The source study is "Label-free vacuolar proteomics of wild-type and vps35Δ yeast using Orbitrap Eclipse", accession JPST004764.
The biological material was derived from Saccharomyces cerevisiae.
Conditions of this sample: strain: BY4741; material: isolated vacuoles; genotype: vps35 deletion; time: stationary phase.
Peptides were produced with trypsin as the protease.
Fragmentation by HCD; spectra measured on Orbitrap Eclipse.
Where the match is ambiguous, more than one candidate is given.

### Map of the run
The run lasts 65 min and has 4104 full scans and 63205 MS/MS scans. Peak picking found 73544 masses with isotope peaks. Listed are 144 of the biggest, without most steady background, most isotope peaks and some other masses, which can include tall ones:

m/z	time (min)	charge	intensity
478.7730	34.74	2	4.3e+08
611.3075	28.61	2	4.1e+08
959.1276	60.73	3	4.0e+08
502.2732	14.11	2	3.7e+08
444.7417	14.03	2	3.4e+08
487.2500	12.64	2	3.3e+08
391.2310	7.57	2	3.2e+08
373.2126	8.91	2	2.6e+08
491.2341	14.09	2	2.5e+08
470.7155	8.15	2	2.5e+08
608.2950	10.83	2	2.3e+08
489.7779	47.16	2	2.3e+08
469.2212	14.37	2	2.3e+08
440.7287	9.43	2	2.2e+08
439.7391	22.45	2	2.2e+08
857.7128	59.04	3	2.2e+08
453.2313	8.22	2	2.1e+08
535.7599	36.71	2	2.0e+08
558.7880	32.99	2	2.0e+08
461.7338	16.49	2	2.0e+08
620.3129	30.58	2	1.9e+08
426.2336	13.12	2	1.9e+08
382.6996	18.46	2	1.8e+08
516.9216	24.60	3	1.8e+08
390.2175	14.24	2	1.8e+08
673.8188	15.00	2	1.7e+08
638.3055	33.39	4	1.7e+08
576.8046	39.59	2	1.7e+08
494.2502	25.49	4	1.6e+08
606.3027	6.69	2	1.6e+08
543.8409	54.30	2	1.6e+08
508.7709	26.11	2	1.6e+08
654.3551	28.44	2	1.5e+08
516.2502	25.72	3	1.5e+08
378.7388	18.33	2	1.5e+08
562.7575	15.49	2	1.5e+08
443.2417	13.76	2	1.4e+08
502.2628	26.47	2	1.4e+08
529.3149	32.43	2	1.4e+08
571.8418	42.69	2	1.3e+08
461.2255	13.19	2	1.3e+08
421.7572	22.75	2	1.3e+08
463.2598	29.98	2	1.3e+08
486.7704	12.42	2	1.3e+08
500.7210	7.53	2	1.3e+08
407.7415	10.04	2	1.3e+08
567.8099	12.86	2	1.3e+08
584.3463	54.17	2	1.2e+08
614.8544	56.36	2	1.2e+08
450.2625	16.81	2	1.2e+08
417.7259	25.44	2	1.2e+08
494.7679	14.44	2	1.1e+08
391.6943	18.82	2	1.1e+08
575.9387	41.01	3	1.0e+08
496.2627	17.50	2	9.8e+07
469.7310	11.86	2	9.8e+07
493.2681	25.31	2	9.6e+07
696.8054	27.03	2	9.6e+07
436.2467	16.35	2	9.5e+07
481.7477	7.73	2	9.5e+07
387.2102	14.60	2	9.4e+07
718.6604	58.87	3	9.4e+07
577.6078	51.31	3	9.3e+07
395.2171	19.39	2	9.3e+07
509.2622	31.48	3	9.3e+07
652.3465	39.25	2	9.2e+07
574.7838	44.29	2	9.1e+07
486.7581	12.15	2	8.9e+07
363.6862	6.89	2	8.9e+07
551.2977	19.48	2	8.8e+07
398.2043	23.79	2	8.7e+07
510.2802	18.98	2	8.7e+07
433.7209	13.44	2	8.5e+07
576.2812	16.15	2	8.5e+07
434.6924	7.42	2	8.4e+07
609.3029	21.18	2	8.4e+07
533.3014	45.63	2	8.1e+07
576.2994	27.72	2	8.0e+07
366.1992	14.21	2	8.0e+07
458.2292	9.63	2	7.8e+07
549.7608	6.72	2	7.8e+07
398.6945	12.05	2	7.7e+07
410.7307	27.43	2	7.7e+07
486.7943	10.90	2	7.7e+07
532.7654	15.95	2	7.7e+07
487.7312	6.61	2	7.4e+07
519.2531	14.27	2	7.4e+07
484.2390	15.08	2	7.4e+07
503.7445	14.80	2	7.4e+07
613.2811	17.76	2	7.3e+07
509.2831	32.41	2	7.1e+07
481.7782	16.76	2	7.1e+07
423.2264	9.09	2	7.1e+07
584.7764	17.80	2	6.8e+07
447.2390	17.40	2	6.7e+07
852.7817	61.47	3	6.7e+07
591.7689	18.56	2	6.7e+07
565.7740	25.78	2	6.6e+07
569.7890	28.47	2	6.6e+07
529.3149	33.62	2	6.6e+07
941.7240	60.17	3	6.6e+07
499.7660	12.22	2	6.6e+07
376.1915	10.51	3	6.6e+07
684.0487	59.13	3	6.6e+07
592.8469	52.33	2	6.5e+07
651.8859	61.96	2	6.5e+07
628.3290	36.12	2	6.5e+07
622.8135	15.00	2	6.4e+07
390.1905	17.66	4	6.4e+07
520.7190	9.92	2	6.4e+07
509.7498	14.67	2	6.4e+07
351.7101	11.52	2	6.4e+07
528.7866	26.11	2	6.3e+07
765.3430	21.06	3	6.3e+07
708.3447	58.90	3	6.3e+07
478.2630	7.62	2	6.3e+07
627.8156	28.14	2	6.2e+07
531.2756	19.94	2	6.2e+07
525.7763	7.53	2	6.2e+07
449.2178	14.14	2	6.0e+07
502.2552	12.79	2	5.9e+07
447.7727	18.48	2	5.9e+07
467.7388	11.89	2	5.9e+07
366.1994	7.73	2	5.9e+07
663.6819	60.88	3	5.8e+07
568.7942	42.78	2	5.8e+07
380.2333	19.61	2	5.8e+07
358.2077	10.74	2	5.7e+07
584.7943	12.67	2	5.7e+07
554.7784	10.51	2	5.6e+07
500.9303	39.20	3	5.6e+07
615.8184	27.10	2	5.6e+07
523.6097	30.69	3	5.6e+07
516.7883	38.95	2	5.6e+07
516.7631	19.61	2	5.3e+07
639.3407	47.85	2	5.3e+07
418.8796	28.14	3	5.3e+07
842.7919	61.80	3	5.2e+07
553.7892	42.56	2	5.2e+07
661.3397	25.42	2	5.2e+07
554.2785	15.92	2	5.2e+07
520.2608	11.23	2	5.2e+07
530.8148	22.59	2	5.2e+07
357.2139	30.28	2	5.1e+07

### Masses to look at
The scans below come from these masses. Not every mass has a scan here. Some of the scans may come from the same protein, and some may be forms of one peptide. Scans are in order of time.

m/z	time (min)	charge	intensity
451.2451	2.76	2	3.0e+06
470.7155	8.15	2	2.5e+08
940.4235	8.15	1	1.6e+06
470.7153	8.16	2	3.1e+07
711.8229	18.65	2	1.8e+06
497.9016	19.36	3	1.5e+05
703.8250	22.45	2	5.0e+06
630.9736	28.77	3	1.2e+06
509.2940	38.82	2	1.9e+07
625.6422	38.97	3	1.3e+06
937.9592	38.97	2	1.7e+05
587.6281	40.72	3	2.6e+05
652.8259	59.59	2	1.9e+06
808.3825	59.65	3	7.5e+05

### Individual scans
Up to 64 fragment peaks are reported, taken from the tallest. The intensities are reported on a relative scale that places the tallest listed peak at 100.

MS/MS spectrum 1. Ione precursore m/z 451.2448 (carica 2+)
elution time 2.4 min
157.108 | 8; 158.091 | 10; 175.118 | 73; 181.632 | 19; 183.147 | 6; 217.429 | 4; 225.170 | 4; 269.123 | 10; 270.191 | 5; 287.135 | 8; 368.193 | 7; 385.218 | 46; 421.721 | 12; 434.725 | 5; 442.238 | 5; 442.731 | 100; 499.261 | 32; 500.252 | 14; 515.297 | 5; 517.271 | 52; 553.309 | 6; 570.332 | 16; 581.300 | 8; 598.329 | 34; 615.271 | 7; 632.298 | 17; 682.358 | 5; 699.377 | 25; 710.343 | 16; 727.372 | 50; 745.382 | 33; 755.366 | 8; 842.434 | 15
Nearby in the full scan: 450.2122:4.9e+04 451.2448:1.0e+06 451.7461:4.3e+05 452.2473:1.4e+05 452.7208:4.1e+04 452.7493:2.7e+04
Top candidate: RLDNVER
Certainty: high
From: V-type proton ATPase subunit a, vacuolar isoform (VPH1, P32563)
Fragment matches: 157.108 = y1-H2O+, 158.091 = y1-NH3+, 175.118 = y1+, 270.191 = b2+, 287.135 = y2-NH3+, 368.193 = b3-NH3+, 385.218 = b3+, 442.238 = parent-H2O++, 442.731 = parent-NH3++, 499.261 = b4+, 517.271 = y4+, 570.332 = a5+, 581.300 = b5-NH3+, 598.329 = b5+, 615.271 = y5-NH3+, 632.298 = y5+, 699.377 = a6+, 710.343 = b6-NH3+, 727.372 = b6+, 745.382 = y6+

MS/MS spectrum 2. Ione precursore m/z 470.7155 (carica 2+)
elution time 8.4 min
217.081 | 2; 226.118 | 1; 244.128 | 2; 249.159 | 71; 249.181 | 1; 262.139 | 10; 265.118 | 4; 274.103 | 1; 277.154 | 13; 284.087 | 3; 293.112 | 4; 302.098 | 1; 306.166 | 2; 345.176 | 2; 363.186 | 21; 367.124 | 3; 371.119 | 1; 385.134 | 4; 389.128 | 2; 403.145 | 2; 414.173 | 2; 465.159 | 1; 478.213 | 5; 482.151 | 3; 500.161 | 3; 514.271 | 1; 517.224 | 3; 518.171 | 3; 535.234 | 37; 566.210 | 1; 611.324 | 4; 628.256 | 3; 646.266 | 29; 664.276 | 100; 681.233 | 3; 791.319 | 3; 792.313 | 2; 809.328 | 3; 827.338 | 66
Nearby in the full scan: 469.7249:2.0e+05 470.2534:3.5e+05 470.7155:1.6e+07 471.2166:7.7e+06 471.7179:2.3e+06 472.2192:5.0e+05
Top candidate: LYEGDTDK
Certainty: high
From: V-type proton ATPase subunit a, vacuolar isoform (VPH1, P32563)
Fragment matches: 217.081 = internal DT, 244.128 = y2-H2O+, 249.159 = a2+, 262.139 = y2+, 265.118 = internal YE-CO, 274.103 = internal GDT, 277.154 = b2+, 284.087 = internal EGD-H2O, 293.112 = internal YE, 302.098 = internal EGD, 345.176 = y3-H2O+, 363.186 = y3+, 389.128 = internal GDTD, 403.145 = internal EGDT, 414.173 = y7++, 465.159 = internal YEGD, 478.213 = y4+, 517.224 = y5-H2O+, 535.234 = y5+, 646.266 = y6-H2O+, 664.276 = y6+, 809.328 = y7-H2O+, 827.338 = y7+

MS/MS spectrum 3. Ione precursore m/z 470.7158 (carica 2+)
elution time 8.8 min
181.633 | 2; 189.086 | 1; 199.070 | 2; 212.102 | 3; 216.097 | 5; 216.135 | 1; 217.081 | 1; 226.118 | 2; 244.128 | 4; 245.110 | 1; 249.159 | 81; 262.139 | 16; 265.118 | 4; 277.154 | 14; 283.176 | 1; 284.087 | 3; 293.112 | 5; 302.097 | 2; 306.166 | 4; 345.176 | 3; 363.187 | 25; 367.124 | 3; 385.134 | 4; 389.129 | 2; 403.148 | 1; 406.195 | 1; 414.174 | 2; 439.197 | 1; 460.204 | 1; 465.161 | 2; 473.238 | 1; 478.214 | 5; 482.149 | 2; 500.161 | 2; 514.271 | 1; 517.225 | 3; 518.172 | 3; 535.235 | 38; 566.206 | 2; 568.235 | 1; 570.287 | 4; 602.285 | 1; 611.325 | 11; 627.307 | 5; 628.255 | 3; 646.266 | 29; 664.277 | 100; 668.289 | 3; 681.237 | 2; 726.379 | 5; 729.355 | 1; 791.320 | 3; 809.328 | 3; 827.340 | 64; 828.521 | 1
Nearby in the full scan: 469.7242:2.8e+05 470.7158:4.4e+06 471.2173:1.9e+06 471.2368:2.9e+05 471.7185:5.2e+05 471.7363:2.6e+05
The same precursor as scan 2 and at about the same time. Recurring here: scan 2's b2+, y2+, y3+, y4+, y5+, y6+, y7+ and y7++.
Top candidate: LYEGDTDK
Certainty: high
From: V-type proton ATPase subunit a, vacuolar isoform (VPH1, P32563)
Fragment matches: 189.086 = internal DT-CO, 199.070 = internal DT-H2O, 217.081 = internal DT, 244.128 = y2-H2O+, 245.110 = y2-NH3+, 249.159 = a2+, 262.139 = y2+, 265.118 = internal YE-CO, 277.154 = b2+, 284.087 = internal EGD-H2O, 293.112 = internal YE, 302.097 = internal EGD, 345.176 = y3-H2O+, 363.187 = y3+, 389.129 = internal GDTD, 403.148 = internal EGDT, 406.195 = b3+, 414.174 = y7++, 460.204 = y4-H2O+, 465.161 = internal YEGD, 478.214 = y4+, 517.225 = y5-H2O+, 535.235 = y5+, 646.266 = y6-H2O+, 664.277 = y6+, 809.328 = y7-H2O+, 827.340 = y7+

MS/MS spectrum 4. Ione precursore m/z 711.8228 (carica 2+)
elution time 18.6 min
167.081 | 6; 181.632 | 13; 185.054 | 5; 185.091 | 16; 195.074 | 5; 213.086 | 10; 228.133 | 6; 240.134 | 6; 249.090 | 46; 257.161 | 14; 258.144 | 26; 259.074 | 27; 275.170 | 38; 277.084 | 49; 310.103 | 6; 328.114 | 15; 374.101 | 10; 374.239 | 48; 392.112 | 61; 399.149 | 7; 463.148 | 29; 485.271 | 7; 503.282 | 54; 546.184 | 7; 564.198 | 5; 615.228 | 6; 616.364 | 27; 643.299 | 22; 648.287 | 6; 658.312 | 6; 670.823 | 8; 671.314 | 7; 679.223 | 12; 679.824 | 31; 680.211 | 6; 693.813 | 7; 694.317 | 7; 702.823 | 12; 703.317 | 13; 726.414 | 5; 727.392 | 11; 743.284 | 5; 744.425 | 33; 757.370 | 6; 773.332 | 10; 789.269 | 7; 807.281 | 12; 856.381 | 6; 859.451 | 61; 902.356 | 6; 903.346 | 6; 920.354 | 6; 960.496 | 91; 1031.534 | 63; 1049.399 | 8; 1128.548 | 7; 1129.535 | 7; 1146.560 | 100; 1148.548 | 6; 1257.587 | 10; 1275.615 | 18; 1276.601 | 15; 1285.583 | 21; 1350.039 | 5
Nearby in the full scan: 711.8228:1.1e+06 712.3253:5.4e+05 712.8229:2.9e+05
Top candidate: M(+15.99)EDATDQIEVQK
Certainty: high
From: V-type proton ATPase subunit a, vacuolar isoform (VPH1, P32563)
Fragment matches: 213.086 = b2-CH4SO+, 228.133 = internal VQ, 249.090 = a2+, 257.161 = y2-H2O+, 258.144 = y2-NH3+, 259.074 = b2-H2O+, 275.170 = y2+, 277.084 = b2+, 328.114 = b3-CH4SO+, 374.101 = b3-H2O+, 374.239 = y3+, 392.112 = b3+, 399.149 = b4-CH4SO+, 463.148 = b4+, 485.271 = y4-H2O+, 503.282 = y4+, 546.184 = b5-H2O+, 564.198 = b5+, 615.228 = b6-CH4SO+, 616.364 = y5+, 679.223 = b6+, 679.824 = parent-CH4SO++, 702.823 = parent-H2O++, 726.414 = y6-H2O+, 727.392 = y6-NH3+, 743.284 = b7-CH4SO+, 744.425 = y6+, 789.269 = b7-H2O+, 807.281 = b7+, 859.451 = y7+, 902.356 = b8-H2O+, 903.346 = b8-NH3+, 960.496 = y8+, 1031.534 = y9+, 1049.399 = b9+, 1128.548 = y10-H2O+, 1129.535 = y10-NH3+, 1146.560 = y10+, 1257.587 = y11-H2O+

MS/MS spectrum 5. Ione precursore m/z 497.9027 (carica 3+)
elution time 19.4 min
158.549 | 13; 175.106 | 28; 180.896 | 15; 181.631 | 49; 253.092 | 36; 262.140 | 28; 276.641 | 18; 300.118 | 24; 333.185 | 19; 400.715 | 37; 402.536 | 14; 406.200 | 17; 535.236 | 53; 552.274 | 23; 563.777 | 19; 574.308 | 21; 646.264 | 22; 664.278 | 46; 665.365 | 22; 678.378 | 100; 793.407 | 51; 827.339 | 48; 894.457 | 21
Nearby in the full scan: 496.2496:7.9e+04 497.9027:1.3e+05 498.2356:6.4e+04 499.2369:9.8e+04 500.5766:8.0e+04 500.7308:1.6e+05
Against scan 3, this peptide measures about 551.27 Da heavier. The peaks in common include scan 3's y2+, y5+, y6+ and y7+.
Top candidate: HDIK(+58.01)LYEGDTDK
Certainty: medium
From: V-type proton ATPase subunit a, vacuolar isoform (VPH1, P32563), if the peptide is right
Fragment matches: 253.092 = b2+, 262.140 = y2+, 276.641 = b4++, 333.185 = b5++, 406.200 = b6-NH3++, 535.236 = y5+, 552.274 = b4+, 563.777 = y9++, 646.264 = y6-H2O+, 664.278 = y6+, 665.365 = b5+, 827.339 = y7+

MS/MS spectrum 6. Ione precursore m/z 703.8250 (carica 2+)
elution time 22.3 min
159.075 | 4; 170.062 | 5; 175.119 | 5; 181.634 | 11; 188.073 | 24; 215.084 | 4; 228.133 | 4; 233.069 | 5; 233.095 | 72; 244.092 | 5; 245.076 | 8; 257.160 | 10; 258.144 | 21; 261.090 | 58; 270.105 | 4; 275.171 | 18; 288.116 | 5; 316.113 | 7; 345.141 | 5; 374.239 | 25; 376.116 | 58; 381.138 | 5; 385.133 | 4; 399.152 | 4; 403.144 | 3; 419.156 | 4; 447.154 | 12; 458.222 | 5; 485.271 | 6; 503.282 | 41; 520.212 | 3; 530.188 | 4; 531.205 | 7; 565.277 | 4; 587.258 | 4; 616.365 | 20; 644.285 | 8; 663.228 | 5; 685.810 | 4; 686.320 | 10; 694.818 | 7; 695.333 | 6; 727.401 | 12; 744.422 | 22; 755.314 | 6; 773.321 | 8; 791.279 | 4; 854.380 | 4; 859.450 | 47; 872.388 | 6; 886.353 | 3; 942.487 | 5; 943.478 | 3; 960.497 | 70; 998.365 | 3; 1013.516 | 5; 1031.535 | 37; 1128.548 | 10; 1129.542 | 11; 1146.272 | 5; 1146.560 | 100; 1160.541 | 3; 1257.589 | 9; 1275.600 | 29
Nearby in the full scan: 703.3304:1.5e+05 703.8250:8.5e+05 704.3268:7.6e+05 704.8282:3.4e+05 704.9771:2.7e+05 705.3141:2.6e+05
Compared with scan 4, the neutral mass is about 16.00 Da lighter. Recurring here: that scan's y3+, y4+, y5+, y6+, y7+, y8+, y9+ and y10+. Moved by the same mass: that scan's b2+ to 261.090, b3+ to 376.116, b4+ to 447.154, b6+ to 663.228, b7+ to 791.279.
Top candidate: MEDATDQIEVQK
Certainty: high
From: V-type proton ATPase subunit a, vacuolar isoform (VPH1, P32563)
Fragment matches: 228.133 = internal VQ, 233.095 = a2+, 244.092 = internal DQ, 245.076 = internal ED, 257.160 = y2-H2O+, 258.144 = y2-NH3+, 261.090 = b2+, 270.105 = internal DAT-H2O, 275.171 = y2+, 288.116 = internal DAT, 316.113 = internal EDA, 345.141 = internal TDQ, 374.239 = y3+, 376.116 = b3+, 403.144 = internal DATD, 419.156 = a4+, 447.154 = b4+, 458.222 = internal TDQI, 485.271 = y4-H2O+, 503.282 = y4+, 530.188 = b5-H2O+, 616.365 = y5+, 663.228 = b6+, 694.818 = parent-H2O++, 727.401 = y6-NH3+, 744.422 = y6+, 791.279 = b7+, 859.450 = y7+, 886.353 = b8-H2O+, 942.487 = y8-H2O+, 943.478 = y8-NH3+, 960.497 = y8+, 1013.516 = y9-H2O+, 1031.535 = y9+, 1128.548 = y10-H2O+, 1129.542 = y10-NH3+, 1146.560 = y10+, 1257.589 = y11-H2O+, 1275.600 = y11+

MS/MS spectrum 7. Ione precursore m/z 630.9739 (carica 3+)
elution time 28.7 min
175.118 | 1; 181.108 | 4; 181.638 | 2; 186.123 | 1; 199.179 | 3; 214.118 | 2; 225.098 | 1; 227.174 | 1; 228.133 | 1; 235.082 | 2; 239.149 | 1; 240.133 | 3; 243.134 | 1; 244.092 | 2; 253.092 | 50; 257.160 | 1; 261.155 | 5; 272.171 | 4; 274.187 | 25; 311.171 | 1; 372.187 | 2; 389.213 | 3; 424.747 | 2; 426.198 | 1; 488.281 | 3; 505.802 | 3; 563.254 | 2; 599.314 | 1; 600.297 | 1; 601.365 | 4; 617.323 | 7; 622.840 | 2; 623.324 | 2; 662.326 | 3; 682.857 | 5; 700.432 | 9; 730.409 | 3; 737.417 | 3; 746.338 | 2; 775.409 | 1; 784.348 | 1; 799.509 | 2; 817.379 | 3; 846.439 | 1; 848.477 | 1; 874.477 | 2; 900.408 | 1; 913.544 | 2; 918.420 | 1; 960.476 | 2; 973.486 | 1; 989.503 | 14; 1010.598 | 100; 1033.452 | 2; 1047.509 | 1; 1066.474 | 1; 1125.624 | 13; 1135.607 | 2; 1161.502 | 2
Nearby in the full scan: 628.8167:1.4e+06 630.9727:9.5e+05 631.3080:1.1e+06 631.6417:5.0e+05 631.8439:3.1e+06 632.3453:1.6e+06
Top candidate: LIQM(+15.99)EDATDQIEVQKN
Certainty: fairly high
From: V-type proton ATPase subunit a, vacuolar isoform (VPH1, P32563)
Fragment matches: 199.179 = a2+, 227.174 = b2+, 261.155 = y2+, 372.187 = y3-NH3+, 389.213 = y3+, 488.281 = y4+, 599.314 = y5-H2O+, 600.297 = y5-NH3+, 617.323 = y5+, 730.409 = y6+, 746.338 = b6+, 817.379 = b7+, 900.408 = b8-H2O+, 918.420 = b8+, 973.486 = y8+, 1033.452 = b9+, 1161.502 = b10+

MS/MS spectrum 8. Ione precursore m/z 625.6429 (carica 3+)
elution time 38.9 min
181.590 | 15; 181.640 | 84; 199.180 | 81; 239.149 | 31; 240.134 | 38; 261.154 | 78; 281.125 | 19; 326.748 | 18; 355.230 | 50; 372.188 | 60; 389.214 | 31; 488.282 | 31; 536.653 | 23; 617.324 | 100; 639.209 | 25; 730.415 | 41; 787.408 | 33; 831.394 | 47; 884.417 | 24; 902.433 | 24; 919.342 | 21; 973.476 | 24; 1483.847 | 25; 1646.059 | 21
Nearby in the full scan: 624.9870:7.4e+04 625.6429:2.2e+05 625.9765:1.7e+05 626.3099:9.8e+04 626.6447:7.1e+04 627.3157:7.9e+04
Relative to scan 7, this peptide measures about 15.99 Da lighter. Shared peaks include that scan's y2+, y3+, y4+, y5+, y6+ and y8+. Shifted by that mass: scan 7's b8+ to 902.433.
Top candidate: LIQMEDATDQIEVQKN
Certainty: fairly high
From: V-type proton ATPase subunit a, vacuolar isoform (VPH1, P32563)
Fragment matches: 199.180 = a2+, 261.154 = y2+, 355.230 = b3+, 372.188 = y3-NH3+, 389.214 = y3+, 488.282 = y4+, 617.324 = y5+, 730.415 = y6+, 884.417 = b8-H2O+, 902.433 = b8+, 973.476 = y8+

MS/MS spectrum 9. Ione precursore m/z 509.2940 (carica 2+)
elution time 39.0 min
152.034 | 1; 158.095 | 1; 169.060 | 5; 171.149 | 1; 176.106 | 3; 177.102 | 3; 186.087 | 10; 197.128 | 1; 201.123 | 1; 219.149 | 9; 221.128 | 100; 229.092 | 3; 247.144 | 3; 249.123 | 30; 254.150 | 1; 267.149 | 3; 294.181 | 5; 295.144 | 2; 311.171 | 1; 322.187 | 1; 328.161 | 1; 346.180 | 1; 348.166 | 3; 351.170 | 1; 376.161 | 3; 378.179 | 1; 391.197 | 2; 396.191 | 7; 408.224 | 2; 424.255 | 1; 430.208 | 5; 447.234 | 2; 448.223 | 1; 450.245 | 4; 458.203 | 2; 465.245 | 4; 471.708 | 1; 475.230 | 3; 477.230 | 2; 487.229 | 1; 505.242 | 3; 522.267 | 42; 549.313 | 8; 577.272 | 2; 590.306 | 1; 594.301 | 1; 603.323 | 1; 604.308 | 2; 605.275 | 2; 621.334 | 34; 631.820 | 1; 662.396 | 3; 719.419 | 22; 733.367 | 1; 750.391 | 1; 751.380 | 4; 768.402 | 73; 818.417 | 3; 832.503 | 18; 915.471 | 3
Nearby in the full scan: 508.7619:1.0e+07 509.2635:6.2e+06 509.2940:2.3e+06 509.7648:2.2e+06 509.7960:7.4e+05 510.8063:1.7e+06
Top candidate: GQLGLVQFR
Certainty: high
From: V-type proton ATPase subunit a, vacuolar isoform (VPH1, P32563)
Fragment matches: 169.060 = b2-NH3+, 186.087 = b2+, 322.187 = y2+, 450.245 = y3+, 549.313 = y4+, 662.396 = y5+, 719.419 = y6+, 832.503 = y7+

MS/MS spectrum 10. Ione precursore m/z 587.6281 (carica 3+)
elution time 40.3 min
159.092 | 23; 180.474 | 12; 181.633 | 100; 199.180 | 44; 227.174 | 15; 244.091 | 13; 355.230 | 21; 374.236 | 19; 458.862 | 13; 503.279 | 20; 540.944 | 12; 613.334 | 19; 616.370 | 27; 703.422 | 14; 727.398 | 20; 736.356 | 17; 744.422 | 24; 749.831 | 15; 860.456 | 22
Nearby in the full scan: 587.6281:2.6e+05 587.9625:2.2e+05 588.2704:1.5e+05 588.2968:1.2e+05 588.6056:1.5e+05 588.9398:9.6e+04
Relative to scan 8, the neutral mass is about 114.04 Da lighter. Shared peaks include that scan's b3+. Moved by the same mass: scan 8's y4+ to 374.236 (y3+ here), y5+ to 503.279 (y4+ here), y6+ to 616.370 (y5+ here).
Top candidate: LIQMEDATDQIEVQK
Certainty: fairly high
From: V-type proton ATPase subunit a, vacuolar isoform (VPH1, P32563)
Fragment matches: 199.180 = a2+, 227.174 = b2+, 244.091 = internal DQ, 355.230 = b3+, 374.236 = y3+, 503.279 = y4+, 616.370 = y5+, 727.398 = y6-NH3+, 744.422 = y6+

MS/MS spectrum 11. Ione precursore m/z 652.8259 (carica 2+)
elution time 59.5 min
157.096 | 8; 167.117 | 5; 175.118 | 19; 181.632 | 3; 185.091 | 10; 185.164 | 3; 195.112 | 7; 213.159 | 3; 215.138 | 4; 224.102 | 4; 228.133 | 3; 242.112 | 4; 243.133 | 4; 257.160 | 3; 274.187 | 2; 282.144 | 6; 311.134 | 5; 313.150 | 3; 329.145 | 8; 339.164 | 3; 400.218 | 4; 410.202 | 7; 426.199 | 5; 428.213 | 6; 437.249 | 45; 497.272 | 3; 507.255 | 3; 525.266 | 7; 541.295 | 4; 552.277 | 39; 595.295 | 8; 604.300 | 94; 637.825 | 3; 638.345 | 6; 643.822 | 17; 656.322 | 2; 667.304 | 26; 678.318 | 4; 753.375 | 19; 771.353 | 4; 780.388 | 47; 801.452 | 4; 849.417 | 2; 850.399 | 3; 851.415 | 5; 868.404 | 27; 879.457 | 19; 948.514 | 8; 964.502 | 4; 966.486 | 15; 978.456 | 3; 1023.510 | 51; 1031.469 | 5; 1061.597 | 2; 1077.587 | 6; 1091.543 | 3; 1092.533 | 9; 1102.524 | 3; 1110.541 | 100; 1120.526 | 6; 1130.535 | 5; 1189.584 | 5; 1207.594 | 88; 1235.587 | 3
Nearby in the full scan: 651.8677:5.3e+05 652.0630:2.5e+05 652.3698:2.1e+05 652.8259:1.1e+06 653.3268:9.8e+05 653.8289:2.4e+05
Top candidate: PPSGSVIDDYVR
Certainty: high
From: V-type proton ATPase subunit a, vacuolar isoform (VPH1, P32563)
Fragment matches: 157.096 = internal PS-CO, 167.117 = a2+, 175.118 = y1+, 185.091 = internal PS, 185.164 = internal VI-CO, 195.112 = b2+, 213.159 = internal VI, 224.102 = internal PSG-H2O, 242.112 = internal PSG, 257.160 = y2-NH3+, 274.187 = y2+, 282.144 = b3+, 329.145 = internal PSGS, 339.164 = b4+, 426.199 = b5+, 428.213 = internal PSGSV, 437.249 = y3+, 497.272 = a6+, 507.255 = b6-H2O+, 525.266 = b6+, 541.295 = internal PSGSVI, 552.277 = y4+, 595.295 = y11-H2O++, 604.300 = y11++, 638.345 = b7+, 643.822 = parent-H2O++, 667.304 = y5+, 753.375 = b8+, 780.388 = y6+, 850.399 = b9-H2O+, 868.404 = b9+, 879.457 = y7+, 966.486 = y8+, 1023.510 = y9+, 1031.469 = b10+, 1092.533 = y10-H2O+, 1110.541 = y10+, 1130.535 = b11+, 1189.584 = y11-H2O+, 1207.594 = y11+

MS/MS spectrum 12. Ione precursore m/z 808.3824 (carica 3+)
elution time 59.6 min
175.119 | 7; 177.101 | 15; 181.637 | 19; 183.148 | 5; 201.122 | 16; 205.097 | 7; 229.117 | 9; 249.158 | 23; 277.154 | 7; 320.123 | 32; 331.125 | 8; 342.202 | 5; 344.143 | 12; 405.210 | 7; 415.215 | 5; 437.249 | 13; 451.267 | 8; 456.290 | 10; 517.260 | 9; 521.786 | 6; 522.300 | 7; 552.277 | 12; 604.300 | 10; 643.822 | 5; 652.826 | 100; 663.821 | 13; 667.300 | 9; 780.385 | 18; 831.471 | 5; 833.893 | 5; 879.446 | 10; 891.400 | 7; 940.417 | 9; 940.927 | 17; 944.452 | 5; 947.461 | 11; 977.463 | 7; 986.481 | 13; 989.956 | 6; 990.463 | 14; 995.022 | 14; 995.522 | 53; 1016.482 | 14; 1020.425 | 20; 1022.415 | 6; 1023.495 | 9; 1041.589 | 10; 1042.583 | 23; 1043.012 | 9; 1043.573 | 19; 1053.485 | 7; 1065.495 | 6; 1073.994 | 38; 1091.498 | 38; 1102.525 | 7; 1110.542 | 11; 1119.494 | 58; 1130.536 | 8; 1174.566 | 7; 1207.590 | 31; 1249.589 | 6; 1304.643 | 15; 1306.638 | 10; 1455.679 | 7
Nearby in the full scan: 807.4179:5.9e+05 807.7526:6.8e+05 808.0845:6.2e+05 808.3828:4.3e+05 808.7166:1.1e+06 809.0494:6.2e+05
Compared with scan 11, the neutral mass is about 1118.49 Da heavier. The peaks in common include scan 11's y3+, y4+, y5+, y6+, y7+, y10+, y11+ and y11++.
Top candidate: YLDGSGELYVPPSGSVIDDYVR with a sodium ion in place of a proton (+21.982 Da); the site is not settled
Certainty: fairly high
From: V-type proton ATPase subunit a, vacuolar isoform (VPH1, P32563)
Fragment matches: 175.119 = y1+, 201.122 = internal LD-CO, 229.117 = internal LD, 249.158 = a2+, 277.154 = b2+, 344.143 = internal IDD, 415.215 = internal SVID, 437.249 = y3+, 552.277 = y4+, 604.300 = y11++, 643.822 = y12-H2O++, 652.826 = y12++, 667.300 = y5+, 780.385 = y6+, 879.446 = y7+, 944.452 = y17++, 1016.482 = y19++, 1020.425 = b9+, 1073.994 = y20++, 1091.498 = a10+, 1110.542 = y10+, 1119.494 = b10+, 1130.536 = y21++, 1207.590 = y11+, 1304.643 = y12+

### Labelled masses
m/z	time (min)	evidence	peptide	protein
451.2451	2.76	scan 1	RLDNVER	VPH1
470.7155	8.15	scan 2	LYEGDTDK	VPH1
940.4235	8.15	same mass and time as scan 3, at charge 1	LYEGDTDK	VPH1
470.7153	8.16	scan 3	LYEGDTDK	VPH1
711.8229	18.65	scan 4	M(+15.99)EDATDQIEVQK	VPH1
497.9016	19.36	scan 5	HDIK(+58.01)LYEGDTDK (uncertain)	VPH1, if the peptide is right
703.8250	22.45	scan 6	MEDATDQIEVQK	VPH1
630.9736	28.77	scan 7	LIQM(+15.99)EDATDQIEVQKN	VPH1
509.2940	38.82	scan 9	GQLGLVQFR	VPH1
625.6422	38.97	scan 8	LIQMEDATDQIEVQKN	VPH1
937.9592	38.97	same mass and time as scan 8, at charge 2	LIQMEDATDQIEVQKN	VPH1
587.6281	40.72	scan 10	LIQMEDATDQIEVQK	VPH1
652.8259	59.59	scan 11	PPSGSVIDDYVR	VPH1
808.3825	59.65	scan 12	YLDGSGELYVPPSGSVIDDYVR + a sodium ion in place of a proton (+21.982 Da) (site open)	VPH1

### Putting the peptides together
- Scans 1, 2, 3, 4, 6, 7, 8, 9, 10, 11 and 12: 8 peptides of V-type proton ATPase subunit a, vacuolar isoform (VPH1, P32563). These scans cover residues 34-42, 61-67, 83-112 and 121-136 of its 840 residues. Scan 5 may belong here too.